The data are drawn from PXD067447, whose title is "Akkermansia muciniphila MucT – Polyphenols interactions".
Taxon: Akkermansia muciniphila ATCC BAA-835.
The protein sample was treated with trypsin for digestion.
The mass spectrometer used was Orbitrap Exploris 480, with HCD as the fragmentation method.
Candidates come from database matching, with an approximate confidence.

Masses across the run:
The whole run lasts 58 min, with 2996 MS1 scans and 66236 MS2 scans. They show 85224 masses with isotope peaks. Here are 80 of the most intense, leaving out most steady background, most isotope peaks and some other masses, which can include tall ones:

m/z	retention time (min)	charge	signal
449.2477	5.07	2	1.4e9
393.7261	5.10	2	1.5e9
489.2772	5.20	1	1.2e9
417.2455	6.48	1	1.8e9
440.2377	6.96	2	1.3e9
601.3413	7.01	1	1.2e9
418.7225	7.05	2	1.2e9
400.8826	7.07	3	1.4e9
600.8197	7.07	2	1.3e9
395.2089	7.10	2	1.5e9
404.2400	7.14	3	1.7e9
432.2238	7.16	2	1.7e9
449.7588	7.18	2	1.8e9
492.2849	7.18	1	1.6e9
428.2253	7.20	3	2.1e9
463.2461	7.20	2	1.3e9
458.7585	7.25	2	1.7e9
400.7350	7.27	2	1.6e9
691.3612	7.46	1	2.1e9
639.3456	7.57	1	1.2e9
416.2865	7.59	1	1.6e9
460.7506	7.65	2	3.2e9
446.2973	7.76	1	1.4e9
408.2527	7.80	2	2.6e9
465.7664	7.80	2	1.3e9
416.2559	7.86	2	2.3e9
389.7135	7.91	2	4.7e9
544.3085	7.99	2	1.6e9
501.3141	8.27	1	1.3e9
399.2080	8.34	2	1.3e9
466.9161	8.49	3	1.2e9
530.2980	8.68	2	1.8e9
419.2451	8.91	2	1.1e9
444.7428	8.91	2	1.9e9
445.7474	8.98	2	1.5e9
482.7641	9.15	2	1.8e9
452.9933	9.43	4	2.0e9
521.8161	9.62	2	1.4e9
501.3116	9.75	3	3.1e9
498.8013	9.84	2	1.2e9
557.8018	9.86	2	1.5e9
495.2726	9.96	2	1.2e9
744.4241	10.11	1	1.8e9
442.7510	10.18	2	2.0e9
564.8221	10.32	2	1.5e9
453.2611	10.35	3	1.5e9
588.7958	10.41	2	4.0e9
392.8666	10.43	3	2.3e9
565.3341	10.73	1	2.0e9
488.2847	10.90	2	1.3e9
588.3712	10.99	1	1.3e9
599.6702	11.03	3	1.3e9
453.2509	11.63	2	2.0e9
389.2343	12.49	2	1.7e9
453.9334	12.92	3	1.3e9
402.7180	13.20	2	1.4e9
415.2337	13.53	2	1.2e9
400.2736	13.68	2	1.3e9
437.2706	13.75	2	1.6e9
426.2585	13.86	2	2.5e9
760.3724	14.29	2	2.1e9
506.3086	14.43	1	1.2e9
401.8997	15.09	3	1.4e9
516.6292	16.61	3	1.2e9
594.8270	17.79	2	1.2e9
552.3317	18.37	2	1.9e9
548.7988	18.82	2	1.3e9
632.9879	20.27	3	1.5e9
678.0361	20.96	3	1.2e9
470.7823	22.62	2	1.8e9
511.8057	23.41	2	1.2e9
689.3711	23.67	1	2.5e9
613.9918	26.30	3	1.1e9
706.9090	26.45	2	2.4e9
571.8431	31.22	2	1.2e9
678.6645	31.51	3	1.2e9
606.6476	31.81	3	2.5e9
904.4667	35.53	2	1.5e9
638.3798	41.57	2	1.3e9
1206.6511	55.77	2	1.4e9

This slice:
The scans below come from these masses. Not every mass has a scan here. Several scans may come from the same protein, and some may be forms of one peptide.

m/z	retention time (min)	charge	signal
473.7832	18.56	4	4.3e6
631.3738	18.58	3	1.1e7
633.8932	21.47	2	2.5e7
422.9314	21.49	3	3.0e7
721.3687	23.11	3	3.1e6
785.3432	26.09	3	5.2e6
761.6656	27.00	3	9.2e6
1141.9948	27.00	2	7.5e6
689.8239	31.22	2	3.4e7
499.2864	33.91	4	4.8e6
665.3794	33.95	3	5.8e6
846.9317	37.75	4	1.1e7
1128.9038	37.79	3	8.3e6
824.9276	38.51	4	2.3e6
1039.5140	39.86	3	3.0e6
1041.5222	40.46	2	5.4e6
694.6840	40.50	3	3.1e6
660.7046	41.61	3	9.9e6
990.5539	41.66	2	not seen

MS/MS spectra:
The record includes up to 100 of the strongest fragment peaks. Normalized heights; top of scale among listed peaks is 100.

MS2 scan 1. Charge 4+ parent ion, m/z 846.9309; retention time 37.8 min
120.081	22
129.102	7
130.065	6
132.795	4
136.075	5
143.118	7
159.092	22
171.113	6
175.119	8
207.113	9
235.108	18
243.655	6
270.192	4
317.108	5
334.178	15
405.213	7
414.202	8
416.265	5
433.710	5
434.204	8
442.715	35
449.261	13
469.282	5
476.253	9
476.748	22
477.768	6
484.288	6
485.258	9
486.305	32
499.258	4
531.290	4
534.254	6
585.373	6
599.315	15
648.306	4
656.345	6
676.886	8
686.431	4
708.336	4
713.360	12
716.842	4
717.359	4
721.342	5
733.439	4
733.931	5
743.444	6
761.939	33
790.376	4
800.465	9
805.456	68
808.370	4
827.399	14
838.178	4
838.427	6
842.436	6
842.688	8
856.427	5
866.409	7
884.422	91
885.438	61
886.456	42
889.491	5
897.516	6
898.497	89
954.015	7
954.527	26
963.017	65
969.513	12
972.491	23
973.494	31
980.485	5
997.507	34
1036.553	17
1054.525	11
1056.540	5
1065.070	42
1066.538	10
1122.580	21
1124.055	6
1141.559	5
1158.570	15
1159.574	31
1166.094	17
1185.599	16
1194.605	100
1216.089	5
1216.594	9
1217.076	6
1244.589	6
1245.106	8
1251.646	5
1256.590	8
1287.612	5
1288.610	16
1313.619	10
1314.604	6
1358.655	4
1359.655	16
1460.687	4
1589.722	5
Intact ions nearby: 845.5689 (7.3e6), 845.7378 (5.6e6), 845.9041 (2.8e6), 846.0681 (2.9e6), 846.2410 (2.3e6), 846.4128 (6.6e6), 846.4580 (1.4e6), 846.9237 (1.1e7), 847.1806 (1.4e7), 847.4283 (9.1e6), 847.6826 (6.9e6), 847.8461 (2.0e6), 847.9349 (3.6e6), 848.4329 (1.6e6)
What each peak is: y1 175.119, y4 486.305, y4²⁺ 243.655, y5 585.373, y7 743.444, y8 800.465, y9 897.516, y9²⁺ 449.261, y10 954.527, y10²⁺ 477.768, y13²⁺ 676.886, y14²⁺ 733.439, y15²⁺ 761.939, y16²⁺ 805.456, y17²⁺ 898.497, y18²⁺ 963.017, y19²⁺ 1036.553, y20²⁺ 1065.070, y21²⁺ 1122.580, y22²⁺ 1166.094, y23²⁺ 1194.605, b2 270.192, b4 484.288, b5 599.315, b6 656.345, b7 713.360, b8 827.399, b8²⁺ 414.202, b9 884.422, b9²⁺ 442.715, b10 997.507, b10²⁺ 499.258, b11 1054.525, b12 1141.559, b13 1256.590, b14 1313.619, b15 1460.687, b16 1589.722, b23²⁺ 1216.089, b24²⁺ 1244.589, y4-NH3 469.282, y17-H2O²⁺ 889.491, y18-H2O²⁺ 954.015, y20-NH3²⁺ 1056.540, y23-H2O²⁺ 1185.599, b9-H2O 866.409, b9-H2O²⁺ 433.710, b9-NH3²⁺ 434.204, b10-NH3 980.485, b14-H2O²⁺ 648.306, a9 856.427, a10 969.513, p-H2O⁴⁺ 842.436, int GI-CO 143.118, int GI 171.113, int GSDG 317.108, imm(F) 120.081, imm(W) 159.092, p-H2O⁴⁺+i 842.688, b23²⁺+i 1216.594
Top hit: LRVDDGGNGIGSDGFEWSGLRLEGPGGTVPLTR - near certain
Source protein: PDZ domain-containing protein (Amuc_2107, B2UPN8)
Looks chimeric with: AYVAEWSPAWDAGLR [z=2] - b2 235.108, b3 334.178, b4 405.213, y4 416.265, y5 531.290, b5 534.254, y9 972.491, y10 1158.570, y11 1287.612, y12 1358.655

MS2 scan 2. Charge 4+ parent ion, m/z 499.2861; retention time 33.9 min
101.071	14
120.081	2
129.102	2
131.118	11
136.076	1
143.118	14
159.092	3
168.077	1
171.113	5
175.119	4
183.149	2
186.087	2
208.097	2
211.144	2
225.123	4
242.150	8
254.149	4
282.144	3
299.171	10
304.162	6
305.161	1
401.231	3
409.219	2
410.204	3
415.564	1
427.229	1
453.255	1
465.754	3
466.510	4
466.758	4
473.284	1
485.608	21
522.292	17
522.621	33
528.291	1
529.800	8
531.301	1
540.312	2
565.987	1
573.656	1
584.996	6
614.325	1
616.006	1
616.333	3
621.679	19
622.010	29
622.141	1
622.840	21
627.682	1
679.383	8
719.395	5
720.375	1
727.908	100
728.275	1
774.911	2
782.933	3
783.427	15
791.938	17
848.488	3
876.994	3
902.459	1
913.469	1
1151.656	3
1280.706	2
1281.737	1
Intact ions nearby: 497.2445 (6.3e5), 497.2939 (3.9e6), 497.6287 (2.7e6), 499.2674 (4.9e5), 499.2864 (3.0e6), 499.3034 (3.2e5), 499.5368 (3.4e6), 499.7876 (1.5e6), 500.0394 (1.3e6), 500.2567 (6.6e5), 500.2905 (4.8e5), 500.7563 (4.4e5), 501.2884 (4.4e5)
What each peak is: y1 175.119, y2 304.162, y6²⁺ 401.231, y7²⁺ 465.754, y8²⁺ 529.800, y9²⁺ 622.840, y9³⁺ 415.564, y10²⁺ 679.383, y10³⁺ 453.255, y11²⁺ 727.908, y11³⁺ 485.608, y12²⁺ 791.938, y12³⁺ 528.291, y13³⁺ 565.987, y14²⁺ 876.994, y14³⁺ 584.996, y15³⁺ 627.682, b2 242.150, b3 299.171, b5 540.312, y3-H2O²⁺ 208.097, y7-NH3 913.469, y9-NH3²⁺ 614.325, y11-NH3²⁺ 719.395, y12-H2O²⁺ 782.933, y12-NH3²⁺ 783.427, b2-NH3 225.123, b3-NH3 282.144, int GI-CO 143.118, int GI 171.113, int PL-CO 183.149, int QG 186.087, int PL 211.144, int QGIQ 427.229, imm(Q) 101.071, imm(W) 159.092
Top hit: IQGIQPLWKEVLREER - near certain
Source protein: PDZ domain-containing protein (Amuc_2107, B2UPN8)

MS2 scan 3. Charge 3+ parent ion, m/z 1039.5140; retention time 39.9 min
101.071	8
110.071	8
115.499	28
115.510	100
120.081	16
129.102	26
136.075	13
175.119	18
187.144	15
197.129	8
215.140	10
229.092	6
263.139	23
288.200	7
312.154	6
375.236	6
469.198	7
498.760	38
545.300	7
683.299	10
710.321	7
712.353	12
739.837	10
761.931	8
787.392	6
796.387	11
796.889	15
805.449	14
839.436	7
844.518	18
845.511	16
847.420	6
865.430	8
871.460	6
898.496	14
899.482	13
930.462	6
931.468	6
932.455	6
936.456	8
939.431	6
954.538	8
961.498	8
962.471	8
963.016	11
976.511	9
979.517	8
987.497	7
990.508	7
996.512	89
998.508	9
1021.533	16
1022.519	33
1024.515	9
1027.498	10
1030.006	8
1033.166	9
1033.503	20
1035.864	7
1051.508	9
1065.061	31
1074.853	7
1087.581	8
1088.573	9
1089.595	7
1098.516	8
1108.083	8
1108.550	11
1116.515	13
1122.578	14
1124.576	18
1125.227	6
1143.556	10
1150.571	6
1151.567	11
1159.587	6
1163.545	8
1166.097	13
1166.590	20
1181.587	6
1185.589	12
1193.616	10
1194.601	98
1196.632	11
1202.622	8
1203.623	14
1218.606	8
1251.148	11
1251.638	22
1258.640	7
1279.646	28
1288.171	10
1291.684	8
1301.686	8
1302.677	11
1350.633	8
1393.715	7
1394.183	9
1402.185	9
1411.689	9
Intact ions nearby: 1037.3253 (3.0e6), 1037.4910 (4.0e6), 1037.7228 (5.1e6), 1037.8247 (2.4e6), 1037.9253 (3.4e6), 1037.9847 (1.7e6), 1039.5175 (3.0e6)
What each peak is: y1 175.119, y10 954.538, y15²⁺ 761.931, y16²⁺ 805.449, y17²⁺ 898.496, y18²⁺ 963.016, y20²⁺ 1065.061, y21²⁺ 1122.578, y22²⁺ 1166.097, y23²⁺ 1194.601, y24²⁺ 1251.148, y25²⁺ 1279.646, y28²⁺ 1393.715, y23-H2O²⁺ 1185.589, b8-H2O 710.321, b29-H2O²⁺ 1411.689, p-H2O³⁺ 1033.166, p-NH3³⁺ 1033.503, int GGN 229.092, imm(F) 120.081, y22²⁺+i 1166.590
Top hit: VDDGGNGIGSDGFEWSGLRLEGPGGTVPLTR picked at isotope +1 - likely; alternatively VDDGGN[Deamidated]GIGSDGFEWSGLRLEGPGGTVPLTR - long shot
The extra dalton could be deamidation or an isotope peak.
Source protein: PDZ domain-containing protein (Amuc_2107, B2UPN8)

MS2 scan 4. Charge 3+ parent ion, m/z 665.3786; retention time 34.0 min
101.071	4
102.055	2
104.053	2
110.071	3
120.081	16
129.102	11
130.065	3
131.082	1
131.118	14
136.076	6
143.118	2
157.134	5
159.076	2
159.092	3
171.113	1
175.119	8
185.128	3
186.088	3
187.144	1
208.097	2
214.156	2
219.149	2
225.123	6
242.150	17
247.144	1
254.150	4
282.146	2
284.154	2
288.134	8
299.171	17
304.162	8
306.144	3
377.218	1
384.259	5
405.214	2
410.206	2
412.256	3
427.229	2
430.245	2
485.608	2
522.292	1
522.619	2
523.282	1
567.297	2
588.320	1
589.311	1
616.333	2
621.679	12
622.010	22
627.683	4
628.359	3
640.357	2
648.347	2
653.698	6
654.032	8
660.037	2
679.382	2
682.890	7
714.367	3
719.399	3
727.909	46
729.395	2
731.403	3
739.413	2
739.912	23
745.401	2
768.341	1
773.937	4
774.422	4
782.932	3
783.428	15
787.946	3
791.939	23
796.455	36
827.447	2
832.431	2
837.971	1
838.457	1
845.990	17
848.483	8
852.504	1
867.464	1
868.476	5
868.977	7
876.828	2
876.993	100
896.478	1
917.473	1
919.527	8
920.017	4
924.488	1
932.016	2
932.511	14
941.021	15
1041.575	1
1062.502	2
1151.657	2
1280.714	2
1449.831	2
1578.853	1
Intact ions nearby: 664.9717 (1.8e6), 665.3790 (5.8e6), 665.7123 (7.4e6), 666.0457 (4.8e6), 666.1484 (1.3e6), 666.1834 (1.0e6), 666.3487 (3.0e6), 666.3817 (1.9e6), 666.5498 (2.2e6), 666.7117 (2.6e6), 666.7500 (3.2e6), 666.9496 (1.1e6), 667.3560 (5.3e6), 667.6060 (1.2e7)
Same neutral mass as scan 2, in a different charge state and at about the same time. Shared peaks include scan 2's b3, y1, y2, y10²⁺, y11²⁺, y12²⁺, y14²⁺ and y15³⁺.
What each peak is: y1 175.119, y2 304.162, y4 589.311, y10²⁺ 679.382, y11²⁺ 727.909, y12²⁺ 791.939, y13²⁺ 848.483, y14²⁺ 876.993, y15²⁺ 941.021, y15³⁺ 627.683, b2 242.150, b3 299.171, b4 412.256, b14²⁺ 845.990, y8-NH3 1041.575, y11-NH3²⁺ 719.399, y12-H2O²⁺ 782.932, y12-NH3²⁺ 783.428, y14-NH3²⁺ 868.476, y15-H2O²⁺ 932.016, y15-NH3²⁺ 932.511, b2-NH3 225.123, b3-NH3 282.146, a2 214.156, a4 384.259, int GI-CO 143.118, int GI 171.113, int QG 186.088, int QGIQ 427.229, imm(Q) 101.071, imm(E) 102.055, imm(W) 159.092, y14-NH3²⁺+i 868.977
Top hit: IQGIQPLWKEVLREER - near certain
Source protein: PDZ domain-containing protein (Amuc_2107, B2UPN8)
Looks chimeric with: ALASMGVKFPEGSFIKYNSGNSTLLFHGTPR [z=5] - b2 185.128, y4 430.245, y5 567.297, y6 714.367, y7 827.447

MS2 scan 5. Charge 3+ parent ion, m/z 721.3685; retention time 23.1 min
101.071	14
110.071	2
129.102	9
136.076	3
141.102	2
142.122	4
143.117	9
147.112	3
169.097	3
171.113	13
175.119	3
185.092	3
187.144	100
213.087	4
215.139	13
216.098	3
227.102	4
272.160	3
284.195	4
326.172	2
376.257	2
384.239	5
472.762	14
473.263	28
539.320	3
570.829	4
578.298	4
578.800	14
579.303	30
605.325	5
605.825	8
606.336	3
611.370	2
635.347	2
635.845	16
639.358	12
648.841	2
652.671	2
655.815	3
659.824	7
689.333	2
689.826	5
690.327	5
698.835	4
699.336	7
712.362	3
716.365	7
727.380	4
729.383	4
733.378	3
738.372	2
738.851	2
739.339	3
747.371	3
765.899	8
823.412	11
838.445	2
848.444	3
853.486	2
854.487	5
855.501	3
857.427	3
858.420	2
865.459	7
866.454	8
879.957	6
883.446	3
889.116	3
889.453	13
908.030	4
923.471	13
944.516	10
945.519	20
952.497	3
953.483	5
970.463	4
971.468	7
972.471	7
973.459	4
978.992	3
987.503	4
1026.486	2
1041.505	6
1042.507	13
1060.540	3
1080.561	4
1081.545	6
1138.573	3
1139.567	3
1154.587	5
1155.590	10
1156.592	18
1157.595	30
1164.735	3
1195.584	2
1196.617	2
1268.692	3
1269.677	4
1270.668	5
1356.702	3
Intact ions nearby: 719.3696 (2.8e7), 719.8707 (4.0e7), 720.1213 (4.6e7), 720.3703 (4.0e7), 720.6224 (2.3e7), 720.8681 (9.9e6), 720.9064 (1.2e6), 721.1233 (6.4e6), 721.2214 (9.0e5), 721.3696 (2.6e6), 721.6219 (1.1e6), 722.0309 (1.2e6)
What each peak is: y1 175.119, y6 838.445, y9 1155.590, y9²⁺ 578.298, y10²⁺ 659.824, y11²⁺ 716.365, y12²⁺ 765.899, y13²⁺ 823.412, y14²⁺ 879.957, y15²⁺ 923.471, y16²⁺ 987.503, y16-NH3²⁺ 978.992, p²⁺ 1081.545, imm(Q) 101.071, imm(H) 110.071, imm(Y) 136.076
Top hit: TSQSLDVLYGPYQHQNRR - very likely
Source protein: PDZ domain-containing protein (Amuc_2107, B2UPN8)
Looks chimeric with: AVLPDPGDLGKTTR [z=2] - b2 171.113, b3 284.195, y9 944.516, y11 1156.592, y12 1269.677

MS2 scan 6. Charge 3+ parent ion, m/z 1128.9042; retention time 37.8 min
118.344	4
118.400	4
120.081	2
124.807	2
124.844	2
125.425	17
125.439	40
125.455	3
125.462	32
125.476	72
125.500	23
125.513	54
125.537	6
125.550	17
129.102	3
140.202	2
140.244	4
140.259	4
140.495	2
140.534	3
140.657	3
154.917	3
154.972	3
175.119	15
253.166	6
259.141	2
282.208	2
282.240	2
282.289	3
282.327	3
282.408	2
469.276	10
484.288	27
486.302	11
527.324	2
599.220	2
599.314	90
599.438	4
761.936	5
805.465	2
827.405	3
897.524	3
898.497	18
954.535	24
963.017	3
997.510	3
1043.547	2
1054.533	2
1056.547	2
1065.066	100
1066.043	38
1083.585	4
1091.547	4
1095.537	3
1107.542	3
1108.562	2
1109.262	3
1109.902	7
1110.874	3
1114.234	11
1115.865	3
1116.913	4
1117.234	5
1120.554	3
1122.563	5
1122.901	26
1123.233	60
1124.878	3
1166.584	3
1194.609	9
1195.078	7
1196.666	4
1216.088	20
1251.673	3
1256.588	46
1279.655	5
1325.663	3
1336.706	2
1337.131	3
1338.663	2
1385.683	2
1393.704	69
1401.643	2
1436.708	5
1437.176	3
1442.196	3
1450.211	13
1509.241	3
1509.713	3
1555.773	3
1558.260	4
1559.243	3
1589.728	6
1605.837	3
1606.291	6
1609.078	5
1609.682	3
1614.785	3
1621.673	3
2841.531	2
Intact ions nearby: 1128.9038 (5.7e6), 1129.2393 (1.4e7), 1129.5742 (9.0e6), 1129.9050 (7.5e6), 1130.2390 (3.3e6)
Same neutral mass as scan 1, in a different charge state and at about the same time. The peaks in common include that scan's y10, y15²⁺, y16²⁺, y17²⁺, y18²⁺, y20²⁺, y21²⁺ and y23²⁺.
What each peak is: y1 175.119, y4 486.302, y9 897.524, y10 954.535, y11 1083.585, y12 1196.666, y15²⁺ 761.936, y16²⁺ 805.465, y17²⁺ 898.497, y18²⁺ 963.017, y20²⁺ 1065.066, y21²⁺ 1122.563, y23²⁺ 1194.609, y25²⁺ 1279.655, y28²⁺ 1393.704, y31²⁺ 1558.260, b4 484.288, b5 599.314, b8 827.405, b10 997.510, b11 1054.533, b13 1256.588, b16 1589.728, b23²⁺ 1216.088, b29²⁺ 1450.211, y2-NH3 259.141, y4-NH3 469.276, y20-NH3²⁺ 1056.547, y29-H2O²⁺ 1442.196, b2-NH3 253.166, p-H2O³⁺ 1122.901, p-NH3³⁺ 1123.233, imm(F) 120.081
Top hit: LRVDDGGNGIGSDGFEWSGLRLEGPGGTVPLTR - near certain
Source protein: PDZ domain-containing protein (Amuc_2107, B2UPN8)

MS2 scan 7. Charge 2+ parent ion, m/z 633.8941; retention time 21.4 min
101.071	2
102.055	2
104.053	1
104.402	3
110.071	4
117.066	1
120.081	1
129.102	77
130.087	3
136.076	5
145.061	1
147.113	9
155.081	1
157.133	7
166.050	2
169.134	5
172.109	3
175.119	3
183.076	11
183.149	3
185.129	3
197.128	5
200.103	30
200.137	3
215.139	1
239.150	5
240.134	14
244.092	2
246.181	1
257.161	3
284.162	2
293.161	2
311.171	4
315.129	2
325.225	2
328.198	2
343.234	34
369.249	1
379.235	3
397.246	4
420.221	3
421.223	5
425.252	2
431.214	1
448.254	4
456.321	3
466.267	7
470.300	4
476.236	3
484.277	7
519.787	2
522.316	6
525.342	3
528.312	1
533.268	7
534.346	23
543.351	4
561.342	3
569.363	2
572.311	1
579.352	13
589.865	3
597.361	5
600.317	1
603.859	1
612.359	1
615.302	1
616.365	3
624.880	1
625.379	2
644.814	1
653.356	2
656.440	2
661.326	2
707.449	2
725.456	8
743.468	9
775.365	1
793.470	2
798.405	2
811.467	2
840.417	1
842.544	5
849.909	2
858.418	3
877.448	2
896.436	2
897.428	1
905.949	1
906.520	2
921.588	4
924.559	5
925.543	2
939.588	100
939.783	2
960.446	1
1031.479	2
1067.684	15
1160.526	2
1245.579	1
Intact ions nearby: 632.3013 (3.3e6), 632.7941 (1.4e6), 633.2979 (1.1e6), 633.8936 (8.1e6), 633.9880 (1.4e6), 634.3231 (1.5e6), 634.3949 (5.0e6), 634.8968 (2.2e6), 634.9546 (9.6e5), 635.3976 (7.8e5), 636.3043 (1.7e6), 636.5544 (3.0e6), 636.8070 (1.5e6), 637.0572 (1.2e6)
What each peak is: y1 147.113, y2 246.181, y3 343.234, y4 456.321, y5 543.351, y6 656.440, y7 743.468, y8 842.544, y9 939.588, y9²⁺ 470.300, y10 1067.684, y10²⁺ 534.346, b2 200.103, b3 328.198, b4 425.252, b8 811.467, b9 924.559, y1-H2O 129.102, y1-NH3 130.087, y3-H2O 325.225, y5-H2O 525.342, y7-H2O 725.456, y9-H2O 921.588, y11-NH3²⁺ 589.865, b2-NH3 183.076, b3-NH3 311.171, a2 172.109, p-NH3²⁺ 625.379, int PV-CO 169.134, int PV 197.128, int QK 257.161, int PVS 284.162, int PVSL 397.246, int PVSLS 484.277, int PVSLSI 597.361, imm(Q) 101.071
Top hit: AQKPVSLSIPVK - near certain
Source protein: PDZ domain-containing protein (Amuc_2107, B2UPN8)

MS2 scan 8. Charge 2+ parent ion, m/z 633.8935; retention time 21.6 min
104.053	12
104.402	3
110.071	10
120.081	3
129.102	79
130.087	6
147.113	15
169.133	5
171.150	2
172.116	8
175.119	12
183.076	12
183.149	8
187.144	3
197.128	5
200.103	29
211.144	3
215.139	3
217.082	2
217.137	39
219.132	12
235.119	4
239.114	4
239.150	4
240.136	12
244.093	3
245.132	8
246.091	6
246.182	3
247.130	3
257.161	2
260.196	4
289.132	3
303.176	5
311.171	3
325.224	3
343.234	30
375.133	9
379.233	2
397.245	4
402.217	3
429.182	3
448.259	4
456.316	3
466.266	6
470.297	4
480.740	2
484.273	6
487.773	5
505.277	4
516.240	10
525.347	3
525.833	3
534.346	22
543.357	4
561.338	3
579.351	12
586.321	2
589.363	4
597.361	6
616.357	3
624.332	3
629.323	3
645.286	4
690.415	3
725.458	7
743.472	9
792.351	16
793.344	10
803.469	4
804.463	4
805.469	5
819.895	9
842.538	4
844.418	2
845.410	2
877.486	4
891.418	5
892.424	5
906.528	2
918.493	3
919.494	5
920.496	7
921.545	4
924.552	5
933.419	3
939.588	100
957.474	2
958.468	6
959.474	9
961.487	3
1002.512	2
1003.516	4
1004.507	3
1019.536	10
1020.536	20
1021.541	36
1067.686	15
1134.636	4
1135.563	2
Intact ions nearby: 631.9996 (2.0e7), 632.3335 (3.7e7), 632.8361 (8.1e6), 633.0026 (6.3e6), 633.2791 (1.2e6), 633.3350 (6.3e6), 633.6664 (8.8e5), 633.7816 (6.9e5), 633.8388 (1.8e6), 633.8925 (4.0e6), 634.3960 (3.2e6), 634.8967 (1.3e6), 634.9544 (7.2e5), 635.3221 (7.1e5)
The same precursor as scan 7 and at about the same time. Shared peaks include scan 7's y3, y4, y7, y8, y9, y9²⁺, y10 and y10²⁺.
What each peak is: y1 147.113, y2 246.182, y3 343.234, y4 456.316, y7 743.472, y8 842.538, y9 939.588, y9²⁺ 470.297, y10 1067.686, y10²⁺ 534.346, b2 200.103, b9 924.552, y1-H2O 129.102, y1-NH3 130.087, y3-H2O 325.224, y7-H2O 725.458, y10-NH3²⁺ 525.833, b2-NH3 183.076, b3-NH3 311.171, int PVSL 397.245, int PVSLSI 597.361
Top hit: AQKPVSLSIPVK - near certain
Source protein: PDZ domain-containing protein (Amuc_2107, B2UPN8)

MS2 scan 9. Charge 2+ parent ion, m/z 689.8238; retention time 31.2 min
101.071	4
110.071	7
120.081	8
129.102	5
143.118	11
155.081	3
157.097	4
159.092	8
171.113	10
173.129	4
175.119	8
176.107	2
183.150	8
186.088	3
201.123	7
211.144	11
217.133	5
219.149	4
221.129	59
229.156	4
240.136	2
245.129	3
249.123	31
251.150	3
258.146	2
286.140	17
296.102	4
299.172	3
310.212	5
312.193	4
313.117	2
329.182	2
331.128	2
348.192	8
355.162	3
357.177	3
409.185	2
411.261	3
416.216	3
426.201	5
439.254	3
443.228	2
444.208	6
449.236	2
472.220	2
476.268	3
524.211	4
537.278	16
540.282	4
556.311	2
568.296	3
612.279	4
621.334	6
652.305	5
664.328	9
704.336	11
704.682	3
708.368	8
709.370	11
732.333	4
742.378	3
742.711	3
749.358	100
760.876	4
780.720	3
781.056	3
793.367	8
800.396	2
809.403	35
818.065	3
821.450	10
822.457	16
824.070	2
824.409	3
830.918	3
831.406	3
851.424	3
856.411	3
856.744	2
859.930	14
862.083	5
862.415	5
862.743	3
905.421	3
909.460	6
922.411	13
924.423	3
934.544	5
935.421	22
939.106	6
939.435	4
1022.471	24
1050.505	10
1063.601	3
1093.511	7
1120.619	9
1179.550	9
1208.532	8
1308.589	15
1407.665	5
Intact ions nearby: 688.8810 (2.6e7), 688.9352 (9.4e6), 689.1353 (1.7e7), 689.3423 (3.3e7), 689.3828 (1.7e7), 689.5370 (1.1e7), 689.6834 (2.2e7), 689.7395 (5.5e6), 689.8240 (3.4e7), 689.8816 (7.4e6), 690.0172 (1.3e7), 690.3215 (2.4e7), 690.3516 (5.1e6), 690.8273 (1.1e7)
What each peak is: y1 175.119, y4 537.278, y5 652.305, y6 749.358, y8 1022.471, y9 1093.511, y10 1208.532, b2 171.113, b3 286.140, b4 357.177, b5 444.208, y6-NH3 732.333, b5-H2O 426.201, b6-H2O 612.279, a2 143.118, a3 258.146, a4 329.182, a5 416.216, int DTN-H2O 313.117, int DTN 331.128, imm(F) 120.081, imm(W) 159.092
Top hit: GLDASWPDTNFR - near certain
Source protein: PDZ domain-containing protein (Amuc_2107, B2UPN8)

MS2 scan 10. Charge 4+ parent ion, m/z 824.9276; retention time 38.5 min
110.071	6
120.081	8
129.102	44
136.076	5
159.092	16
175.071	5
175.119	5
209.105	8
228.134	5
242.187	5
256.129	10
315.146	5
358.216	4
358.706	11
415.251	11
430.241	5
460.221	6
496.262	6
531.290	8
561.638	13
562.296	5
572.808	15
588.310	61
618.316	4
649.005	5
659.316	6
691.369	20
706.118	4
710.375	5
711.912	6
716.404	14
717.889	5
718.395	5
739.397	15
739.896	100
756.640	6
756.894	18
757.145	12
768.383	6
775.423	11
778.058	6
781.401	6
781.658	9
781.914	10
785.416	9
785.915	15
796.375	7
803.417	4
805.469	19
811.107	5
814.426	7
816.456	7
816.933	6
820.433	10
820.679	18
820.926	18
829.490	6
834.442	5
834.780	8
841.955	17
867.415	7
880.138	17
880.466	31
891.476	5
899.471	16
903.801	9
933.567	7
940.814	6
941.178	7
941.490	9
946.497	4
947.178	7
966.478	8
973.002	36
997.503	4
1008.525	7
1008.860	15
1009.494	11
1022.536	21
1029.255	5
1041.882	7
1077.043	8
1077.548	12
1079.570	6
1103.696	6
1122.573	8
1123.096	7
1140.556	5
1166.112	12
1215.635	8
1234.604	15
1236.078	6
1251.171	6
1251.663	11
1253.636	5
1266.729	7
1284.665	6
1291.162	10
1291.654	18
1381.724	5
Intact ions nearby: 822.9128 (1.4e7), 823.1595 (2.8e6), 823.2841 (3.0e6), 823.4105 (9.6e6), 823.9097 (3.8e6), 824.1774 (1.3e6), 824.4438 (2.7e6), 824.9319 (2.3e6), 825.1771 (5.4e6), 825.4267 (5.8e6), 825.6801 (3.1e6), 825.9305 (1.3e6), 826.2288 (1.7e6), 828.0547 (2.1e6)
What each peak is: y1 175.119, y4 430.241, y5 531.290, y6 588.310, y7 716.404, y7²⁺ 358.706, y8 829.490, y8²⁺ 415.251, y10²⁺ 572.808, y14²⁺ 785.416, y15²⁺ 841.955, y15³⁺ 561.638, y16²⁺ 899.471, y17²⁺ 973.002, y17³⁺ 649.005, y18²⁺ 1022.536, y21²⁺ 1166.112, y22²⁺ 1215.635, y23²⁺ 1251.171, y23³⁺ 834.442, y24³⁺ 880.138, y26³⁺ 946.497, y27³⁺ 1008.525, y27⁴⁺ 756.640, b2 175.071, b4 460.221, b6 659.316, b7 796.375, b8 867.415, b9 966.478, b11 1140.556, b12 1253.636, b20²⁺ 1077.043, b22²⁺ 1234.604, b23²⁺ 1291.162, b24³⁺ 903.801, b3-H2O 256.129, b12-H2O²⁺ 618.316, a7 768.383, p-H2O⁴⁺ 820.433, p-NH3⁴⁺ 820.679, int AH 209.105, int LK 242.187, int WQ 315.146, imm(H) 110.071, imm(F) 120.081, imm(W) 159.092, y27⁴⁺+i 756.894, y27⁴⁺+2i 757.145, y14²⁺+i 785.915, p-NH3⁴⁺+i 820.926, y23³⁺+i 834.780, y24³⁺+i 880.466, y27³⁺+i 1008.860, b20²⁺+i 1077.548, y23²⁺+i 1251.663, b23²⁺+i 1291.654
Top hit: SSVWQAHAVSSLVFDIPRGDWELKGTGTPR - near certain
Source protein: PDZ domain-containing protein (Amuc_2107, B2UPN8)

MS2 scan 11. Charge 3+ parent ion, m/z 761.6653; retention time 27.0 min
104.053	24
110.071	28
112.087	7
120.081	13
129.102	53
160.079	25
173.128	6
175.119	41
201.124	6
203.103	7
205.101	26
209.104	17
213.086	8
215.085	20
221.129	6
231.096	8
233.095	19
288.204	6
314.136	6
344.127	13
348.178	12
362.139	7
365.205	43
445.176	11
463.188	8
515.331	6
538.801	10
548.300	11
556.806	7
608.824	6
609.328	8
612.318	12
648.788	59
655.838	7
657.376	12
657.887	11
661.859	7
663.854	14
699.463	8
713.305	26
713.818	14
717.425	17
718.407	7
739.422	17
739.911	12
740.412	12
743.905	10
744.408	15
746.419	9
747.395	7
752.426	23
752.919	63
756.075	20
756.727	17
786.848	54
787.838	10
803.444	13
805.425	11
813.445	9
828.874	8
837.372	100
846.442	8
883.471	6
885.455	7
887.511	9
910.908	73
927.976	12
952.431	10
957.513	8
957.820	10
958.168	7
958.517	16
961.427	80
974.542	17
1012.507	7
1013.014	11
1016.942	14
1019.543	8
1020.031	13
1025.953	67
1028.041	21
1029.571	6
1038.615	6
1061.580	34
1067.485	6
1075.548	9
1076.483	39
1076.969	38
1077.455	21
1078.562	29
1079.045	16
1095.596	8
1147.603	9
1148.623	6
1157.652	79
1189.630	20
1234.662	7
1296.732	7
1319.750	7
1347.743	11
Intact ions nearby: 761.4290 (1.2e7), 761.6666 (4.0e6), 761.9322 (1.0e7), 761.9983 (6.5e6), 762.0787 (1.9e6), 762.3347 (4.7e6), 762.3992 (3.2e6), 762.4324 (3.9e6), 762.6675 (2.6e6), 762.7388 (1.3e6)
What each peak is: y1 175.119, y12²⁺ 648.788, y13²⁺ 713.305, y14²⁺ 786.848, y15²⁺ 837.372, y16²⁺ 910.908, y17²⁺ 961.427, y18²⁺ 1025.953, y19²⁺ 1076.483, b2 233.095, b3 362.139, b4 463.188, y10-H2O 1067.485, y17-H2O²⁺ 952.431, y18-H2O²⁺ 1016.942, b2-H2O 215.085, b3-H2O 344.127, b4-H2O 445.176, a2 205.101, imm(M) 104.053, imm(R-NH3) 112.087, imm(F) 120.081
Top hit: MTETFTFEPNRECGGTYSGR - very likely
Source protein: PDZ domain-containing protein (Amuc_2107, B2UPN8)

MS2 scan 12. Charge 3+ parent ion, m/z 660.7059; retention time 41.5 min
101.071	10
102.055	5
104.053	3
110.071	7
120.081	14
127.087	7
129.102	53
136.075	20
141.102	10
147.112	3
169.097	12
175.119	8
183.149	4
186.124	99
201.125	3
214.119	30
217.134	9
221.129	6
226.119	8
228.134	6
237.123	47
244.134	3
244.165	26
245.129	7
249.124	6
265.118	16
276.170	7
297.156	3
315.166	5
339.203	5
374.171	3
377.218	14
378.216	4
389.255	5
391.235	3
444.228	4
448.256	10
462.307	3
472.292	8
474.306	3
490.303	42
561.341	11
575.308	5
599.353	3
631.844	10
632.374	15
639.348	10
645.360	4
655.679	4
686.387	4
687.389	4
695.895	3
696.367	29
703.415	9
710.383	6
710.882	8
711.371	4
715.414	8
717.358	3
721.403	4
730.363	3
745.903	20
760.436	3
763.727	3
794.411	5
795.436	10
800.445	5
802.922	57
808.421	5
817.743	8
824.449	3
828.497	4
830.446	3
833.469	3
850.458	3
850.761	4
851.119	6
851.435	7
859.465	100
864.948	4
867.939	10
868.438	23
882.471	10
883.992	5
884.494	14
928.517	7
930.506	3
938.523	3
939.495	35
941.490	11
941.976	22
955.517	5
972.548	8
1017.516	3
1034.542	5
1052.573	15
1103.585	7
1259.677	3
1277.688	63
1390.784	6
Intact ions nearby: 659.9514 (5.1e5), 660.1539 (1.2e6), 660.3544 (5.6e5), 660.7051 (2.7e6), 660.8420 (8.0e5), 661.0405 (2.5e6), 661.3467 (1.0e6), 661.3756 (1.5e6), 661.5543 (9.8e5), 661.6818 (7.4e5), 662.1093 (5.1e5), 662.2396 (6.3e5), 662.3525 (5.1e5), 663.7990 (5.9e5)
What each peak is: y1 147.112, y2 244.165, y3 391.235, y4 448.256, y5 561.341, y6 632.374, y7 795.436, y8 882.471, y9 939.495, y10 1052.573, y12 1277.688, y12²⁺ 639.348, y13 1390.784, y13²⁺ 695.895, y15²⁺ 833.469, y16²⁺ 883.992, b2 214.119, b3 315.166, b6 703.415, b8 928.517, b13²⁺ 710.383, y1-H2O 129.102, y12-H2O 1259.677, b3-H2O 297.156, b4-H2O 444.228, b6-NH3 686.387, a2 186.124, int IPQ 339.203, int TFK 377.218, int FKI 389.255, int TFKI 490.303, imm(Q) 101.071, imm(F) 120.081, imm(Y) 136.075, b13²⁺+i 710.882
Top hit: NVTFKIPQLGSYALGFPK - near certain
Source protein: PDZ domain-containing protein (Amuc_2107, B2UPN8)

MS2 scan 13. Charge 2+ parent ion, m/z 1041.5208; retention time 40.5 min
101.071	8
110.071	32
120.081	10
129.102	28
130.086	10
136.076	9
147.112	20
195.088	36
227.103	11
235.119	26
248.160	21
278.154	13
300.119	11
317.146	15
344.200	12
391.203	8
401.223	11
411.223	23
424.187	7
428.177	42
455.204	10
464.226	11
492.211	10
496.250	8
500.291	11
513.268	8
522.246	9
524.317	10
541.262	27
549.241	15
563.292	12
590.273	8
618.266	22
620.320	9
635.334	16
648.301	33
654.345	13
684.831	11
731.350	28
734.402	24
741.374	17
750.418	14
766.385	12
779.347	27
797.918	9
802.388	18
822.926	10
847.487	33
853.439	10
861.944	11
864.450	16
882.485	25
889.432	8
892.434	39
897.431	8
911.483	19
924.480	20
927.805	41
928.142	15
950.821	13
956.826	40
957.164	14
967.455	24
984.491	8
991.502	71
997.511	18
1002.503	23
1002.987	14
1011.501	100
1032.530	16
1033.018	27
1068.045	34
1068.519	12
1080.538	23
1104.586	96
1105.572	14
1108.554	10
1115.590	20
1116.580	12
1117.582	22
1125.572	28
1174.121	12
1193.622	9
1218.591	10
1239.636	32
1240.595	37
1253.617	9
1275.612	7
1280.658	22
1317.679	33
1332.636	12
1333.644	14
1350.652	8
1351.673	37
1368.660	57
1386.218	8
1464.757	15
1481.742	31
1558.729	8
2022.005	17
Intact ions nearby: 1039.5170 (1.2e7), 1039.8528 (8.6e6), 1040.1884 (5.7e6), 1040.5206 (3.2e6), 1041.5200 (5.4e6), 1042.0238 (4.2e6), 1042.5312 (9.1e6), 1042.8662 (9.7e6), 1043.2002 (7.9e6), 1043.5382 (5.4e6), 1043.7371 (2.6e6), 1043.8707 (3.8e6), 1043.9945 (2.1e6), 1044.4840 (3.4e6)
What each peak is: y1 147.112, y2 248.160, y3 411.223, y8 864.450, y9 967.455, y10 1080.538, y11 1193.622, y12 1280.658, y14 1464.757, b2 195.088, b4 455.204, b5 618.266, b6 731.350, b7 802.388, b9 1002.503, b10 1115.590, b11 1218.591, b12 1275.612, b13 1332.636, b15 1558.729, y1-H2O 129.102, y1-NH3 130.086, y5-H2O 635.334, b9-H2O 984.491, a5 590.273, p-NH3²⁺ 1033.018, int PYY 424.187, imm(H) 110.071, imm(Y) 136.076, b13+i 1333.644
Top hit: HGPYYIASLICGGPELYTK - near certain
Source protein: PDZ domain-containing protein (Amuc_2107, B2UPN8)

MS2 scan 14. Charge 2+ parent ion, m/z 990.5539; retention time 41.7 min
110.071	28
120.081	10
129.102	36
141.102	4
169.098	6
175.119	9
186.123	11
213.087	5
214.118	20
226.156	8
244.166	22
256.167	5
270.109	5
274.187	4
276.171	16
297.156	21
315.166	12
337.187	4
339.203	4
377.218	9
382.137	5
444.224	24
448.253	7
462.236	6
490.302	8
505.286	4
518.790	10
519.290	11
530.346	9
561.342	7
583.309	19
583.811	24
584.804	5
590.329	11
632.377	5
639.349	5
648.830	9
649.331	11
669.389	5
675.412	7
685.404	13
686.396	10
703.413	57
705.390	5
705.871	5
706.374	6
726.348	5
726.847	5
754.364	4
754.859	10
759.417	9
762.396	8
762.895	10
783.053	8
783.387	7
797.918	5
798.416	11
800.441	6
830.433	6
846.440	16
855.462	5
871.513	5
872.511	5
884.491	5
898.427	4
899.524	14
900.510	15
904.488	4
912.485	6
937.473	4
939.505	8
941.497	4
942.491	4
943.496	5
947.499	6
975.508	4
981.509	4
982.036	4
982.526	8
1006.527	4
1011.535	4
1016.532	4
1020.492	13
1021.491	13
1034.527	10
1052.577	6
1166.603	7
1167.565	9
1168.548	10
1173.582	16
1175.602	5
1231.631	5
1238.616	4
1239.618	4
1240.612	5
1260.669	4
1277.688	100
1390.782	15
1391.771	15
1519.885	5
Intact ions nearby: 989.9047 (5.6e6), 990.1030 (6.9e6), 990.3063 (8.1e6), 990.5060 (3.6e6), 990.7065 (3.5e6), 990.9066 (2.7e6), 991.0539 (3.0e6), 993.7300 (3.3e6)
The same neutral mass as scan 12, in a different charge state and at about the same time. The peaks in common include that scan's y2, y4, y5, y6, y10, y12, y12²⁺ and y13.
What each peak is: y2 244.166, y4 448.253, y5 561.342, y6 632.377, y10 1052.577, y12 1277.688, y12²⁺ 639.349, y13 1390.782, b2 214.118, b3 315.166, b4 462.236, b5 590.329, b6 703.413, y1-H2O 129.102, y2-H2O 226.156, y12-NH3 1260.669, b3-H2O 297.156, b4-H2O 444.224, b6-H2O 685.404, a2 186.123, p-NH3²⁺ 982.036, int IPQ 339.203, int TFK 377.218, int TFKI 490.302, imm(F) 120.081
Top hit: NVTFKIPQLGSYALGFPK - near certain
Source protein: PDZ domain-containing protein (Amuc_2107, B2UPN8)

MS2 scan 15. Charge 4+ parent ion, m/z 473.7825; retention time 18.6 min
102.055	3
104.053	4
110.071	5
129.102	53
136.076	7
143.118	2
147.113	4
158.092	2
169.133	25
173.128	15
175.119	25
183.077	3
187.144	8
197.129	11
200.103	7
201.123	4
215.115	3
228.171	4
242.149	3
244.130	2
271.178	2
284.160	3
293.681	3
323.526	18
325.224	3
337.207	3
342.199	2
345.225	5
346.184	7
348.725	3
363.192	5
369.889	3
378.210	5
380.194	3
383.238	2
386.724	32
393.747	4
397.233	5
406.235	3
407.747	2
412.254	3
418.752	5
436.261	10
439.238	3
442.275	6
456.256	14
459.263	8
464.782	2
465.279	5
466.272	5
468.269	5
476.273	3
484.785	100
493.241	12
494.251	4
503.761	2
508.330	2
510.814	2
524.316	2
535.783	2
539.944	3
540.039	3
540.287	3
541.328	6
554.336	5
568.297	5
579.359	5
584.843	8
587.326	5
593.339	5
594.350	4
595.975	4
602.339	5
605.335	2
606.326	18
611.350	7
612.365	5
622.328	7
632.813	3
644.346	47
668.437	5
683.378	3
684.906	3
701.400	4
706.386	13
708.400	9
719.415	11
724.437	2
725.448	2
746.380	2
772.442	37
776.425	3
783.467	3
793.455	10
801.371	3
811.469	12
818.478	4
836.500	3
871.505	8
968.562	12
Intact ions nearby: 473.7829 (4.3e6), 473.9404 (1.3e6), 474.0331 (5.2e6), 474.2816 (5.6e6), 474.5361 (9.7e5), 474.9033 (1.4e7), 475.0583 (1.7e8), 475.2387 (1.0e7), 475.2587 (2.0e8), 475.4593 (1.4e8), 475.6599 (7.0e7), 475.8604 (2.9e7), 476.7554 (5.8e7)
Relative to scan 7, this peptide measures about 625.33 Da heavier. The peaks in common include that scan's b2 and b8. Moved by the same mass: scan 7's y1 to 772.442 (y7 here), y2 to 871.505 (y8 here), y3 to 968.562 (y9 here).
What each peak is: y1 175.119, y5 587.326, y6 644.346, y7 772.442, y7²⁺ 386.724, y8 871.505, y8²⁺ 436.261, y9 968.562, y9²⁺ 484.785, y9³⁺ 323.526, y10²⁺ 541.328, y11²⁺ 584.843, y13²⁺ 684.906, b2 200.103, b5 524.316, b6 611.350, b7 724.437, b8 811.469, b8²⁺ 406.235, y1-NH3 158.092, y7-NH3²⁺ 378.210, y9-NH3²⁺ 476.273, b2-NH3 183.077, b6-H2O 593.339, b8-H2O 793.455, b8-H2O²⁺ 397.233, a8 783.467, int PV-CO 169.133, int SL-CO 173.128, int PV 197.129, int SL 201.123, int VK 228.171, int PVS 284.160, int KPV 325.224, int KPVS 412.254
Top hit: AQKPVSLSIPVKGGQQVR - near certain
Source protein: PDZ domain-containing protein (Amuc_2107, B2UPN8)

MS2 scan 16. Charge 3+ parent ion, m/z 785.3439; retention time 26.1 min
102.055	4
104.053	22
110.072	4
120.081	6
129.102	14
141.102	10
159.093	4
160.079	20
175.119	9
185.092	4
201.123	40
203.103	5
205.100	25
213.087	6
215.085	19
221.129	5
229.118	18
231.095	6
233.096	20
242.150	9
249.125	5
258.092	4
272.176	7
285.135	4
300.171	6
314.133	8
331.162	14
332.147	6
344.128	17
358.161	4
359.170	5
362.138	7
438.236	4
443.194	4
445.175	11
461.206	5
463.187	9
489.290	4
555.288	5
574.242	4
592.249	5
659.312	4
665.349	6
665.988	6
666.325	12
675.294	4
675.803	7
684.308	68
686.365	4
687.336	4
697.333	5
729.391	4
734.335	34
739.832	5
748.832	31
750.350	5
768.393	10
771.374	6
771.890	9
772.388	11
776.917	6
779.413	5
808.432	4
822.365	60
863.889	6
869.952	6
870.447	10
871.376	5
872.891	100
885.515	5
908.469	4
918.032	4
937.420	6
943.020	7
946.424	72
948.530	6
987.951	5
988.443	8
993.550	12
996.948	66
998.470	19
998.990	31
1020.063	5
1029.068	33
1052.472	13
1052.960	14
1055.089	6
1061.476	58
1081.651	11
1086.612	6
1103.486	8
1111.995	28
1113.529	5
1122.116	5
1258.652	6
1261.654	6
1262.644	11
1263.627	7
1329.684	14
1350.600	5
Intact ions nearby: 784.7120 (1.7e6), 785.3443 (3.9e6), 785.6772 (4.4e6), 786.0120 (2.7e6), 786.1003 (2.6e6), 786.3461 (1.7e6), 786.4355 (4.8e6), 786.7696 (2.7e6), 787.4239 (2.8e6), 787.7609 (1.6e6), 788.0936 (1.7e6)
Relative to scan 11, the neutral mass is about 71.04 Da heavier. The peaks in common include scan 11's b2, b3, b4 and y1. Moved by the same mass, divided by the ion's charge: that scan's y12²⁺ to 684.308, y13²⁺ to 748.832, y14²⁺ to 822.365, y15²⁺ to 872.891, y16²⁺ to 946.424.
What each peak is: y1 175.119, y7 697.333, y8 871.376, y12²⁺ 684.308, y13²⁺ 748.832, y14²⁺ 822.365, y15²⁺ 872.891, y16²⁺ 946.424, y17²⁺ 996.948, y18²⁺ 1061.476, y19²⁺ 1111.995, b2 233.096, b3 362.138, b4 463.187, y12-NH3 1350.600, y12-NH3²⁺ 675.803, y13-H2O²⁺ 739.832, y15-H2O²⁺ 863.889, y16-H2O²⁺ 937.420, y17-H2O²⁺ 987.951, y17-NH3²⁺ 988.443, y18-H2O²⁺ 1052.472, y19-NH3²⁺ 1103.486, b2-H2O 215.085, b3-H2O 344.128, b4-H2O 445.175, b5-H2O 592.249, a2 205.100, int TE-CO 203.103, int TE-H2O 213.087, int TF-CO 221.129, int TE 231.095, int TF 249.125, int TET-H2O 314.133, int TET 332.147, int NREC[Propionamide] 574.242, imm(E) 102.055, imm(M) 104.053, imm(F) 120.081
Top hit: MTETFTFEPNREC[Propionamide]GGTYSGR - very likely
Source protein: PDZ domain-containing protein (Amuc_2107, B2UPN8)

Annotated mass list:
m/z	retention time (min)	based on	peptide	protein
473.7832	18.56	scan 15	AQKPVSLSIPVKGGQQVR	PDZ domain-containing protein (B2UPN8)
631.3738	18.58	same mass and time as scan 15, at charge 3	AQKPVSLSIPVKGGQQVR	PDZ domain-containing protein (B2UPN8)
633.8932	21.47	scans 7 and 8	AQKPVSLSIPVK	PDZ domain-containing protein (B2UPN8)
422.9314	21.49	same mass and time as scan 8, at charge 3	AQKPVSLSIPVK	PDZ domain-containing protein (B2UPN8)
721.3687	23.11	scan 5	TSQSLDVLYGPYQHQNRR	PDZ domain-containing protein (B2UPN8)
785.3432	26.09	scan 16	MTETFTFEPNREC[Propionamide]GGTYSGR	PDZ domain-containing protein (B2UPN8)
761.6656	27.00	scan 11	MTETFTFEPNRECGGTYSGR	PDZ domain-containing protein (B2UPN8)
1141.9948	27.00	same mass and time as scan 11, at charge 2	MTETFTFEPNRECGGTYSGR	PDZ domain-containing protein (B2UPN8)
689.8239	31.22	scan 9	GLDASWPDTNFR	PDZ domain-containing protein (B2UPN8)
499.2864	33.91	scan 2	IQGIQPLWKEVLREER	PDZ domain-containing protein (B2UPN8)
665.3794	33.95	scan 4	IQGIQPLWKEVLREER	PDZ domain-containing protein (B2UPN8)
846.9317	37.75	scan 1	LRVDDGGNGIGSDGFEWSGLRLEGPGGTVPLTR	PDZ domain-containing protein (B2UPN8)
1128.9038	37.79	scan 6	LRVDDGGNGIGSDGFEWSGLRLEGPGGTVPLTR	PDZ domain-containing protein (B2UPN8)
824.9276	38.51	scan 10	SSVWQAHAVSSLVFDIPRGDWELKGTGTPR	PDZ domain-containing protein (B2UPN8)
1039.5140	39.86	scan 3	VDDGGNGIGSDGFEWSGLRLEGPGGTVPLTR picked at isotope +1 (uncertain)	PDZ domain-containing protein (B2UPN8)
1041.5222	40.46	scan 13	HGPYYIASLICGGPELYTK	PDZ domain-containing protein (B2UPN8)
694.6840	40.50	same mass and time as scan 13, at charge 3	HGPYYIASLICGGPELYTK	PDZ domain-containing protein (B2UPN8)
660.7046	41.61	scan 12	NVTFKIPQLGSYALGFPK	PDZ domain-containing protein (B2UPN8)
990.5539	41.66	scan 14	NVTFKIPQLGSYALGFPK	PDZ domain-containing protein (B2UPN8)

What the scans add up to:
- Scans 1, 2, 3, 4, 5, 6, 7, 8, 9, 10, 11, 12, 13, 14, 15 and 16: 11 peptides of PDZ domain-containing protein (Amuc_2107, B2UPN8). These scans cover residues 376-387, 437-454, 486-552, 569-598, 625-642 and 821-859 of its 1458 residues.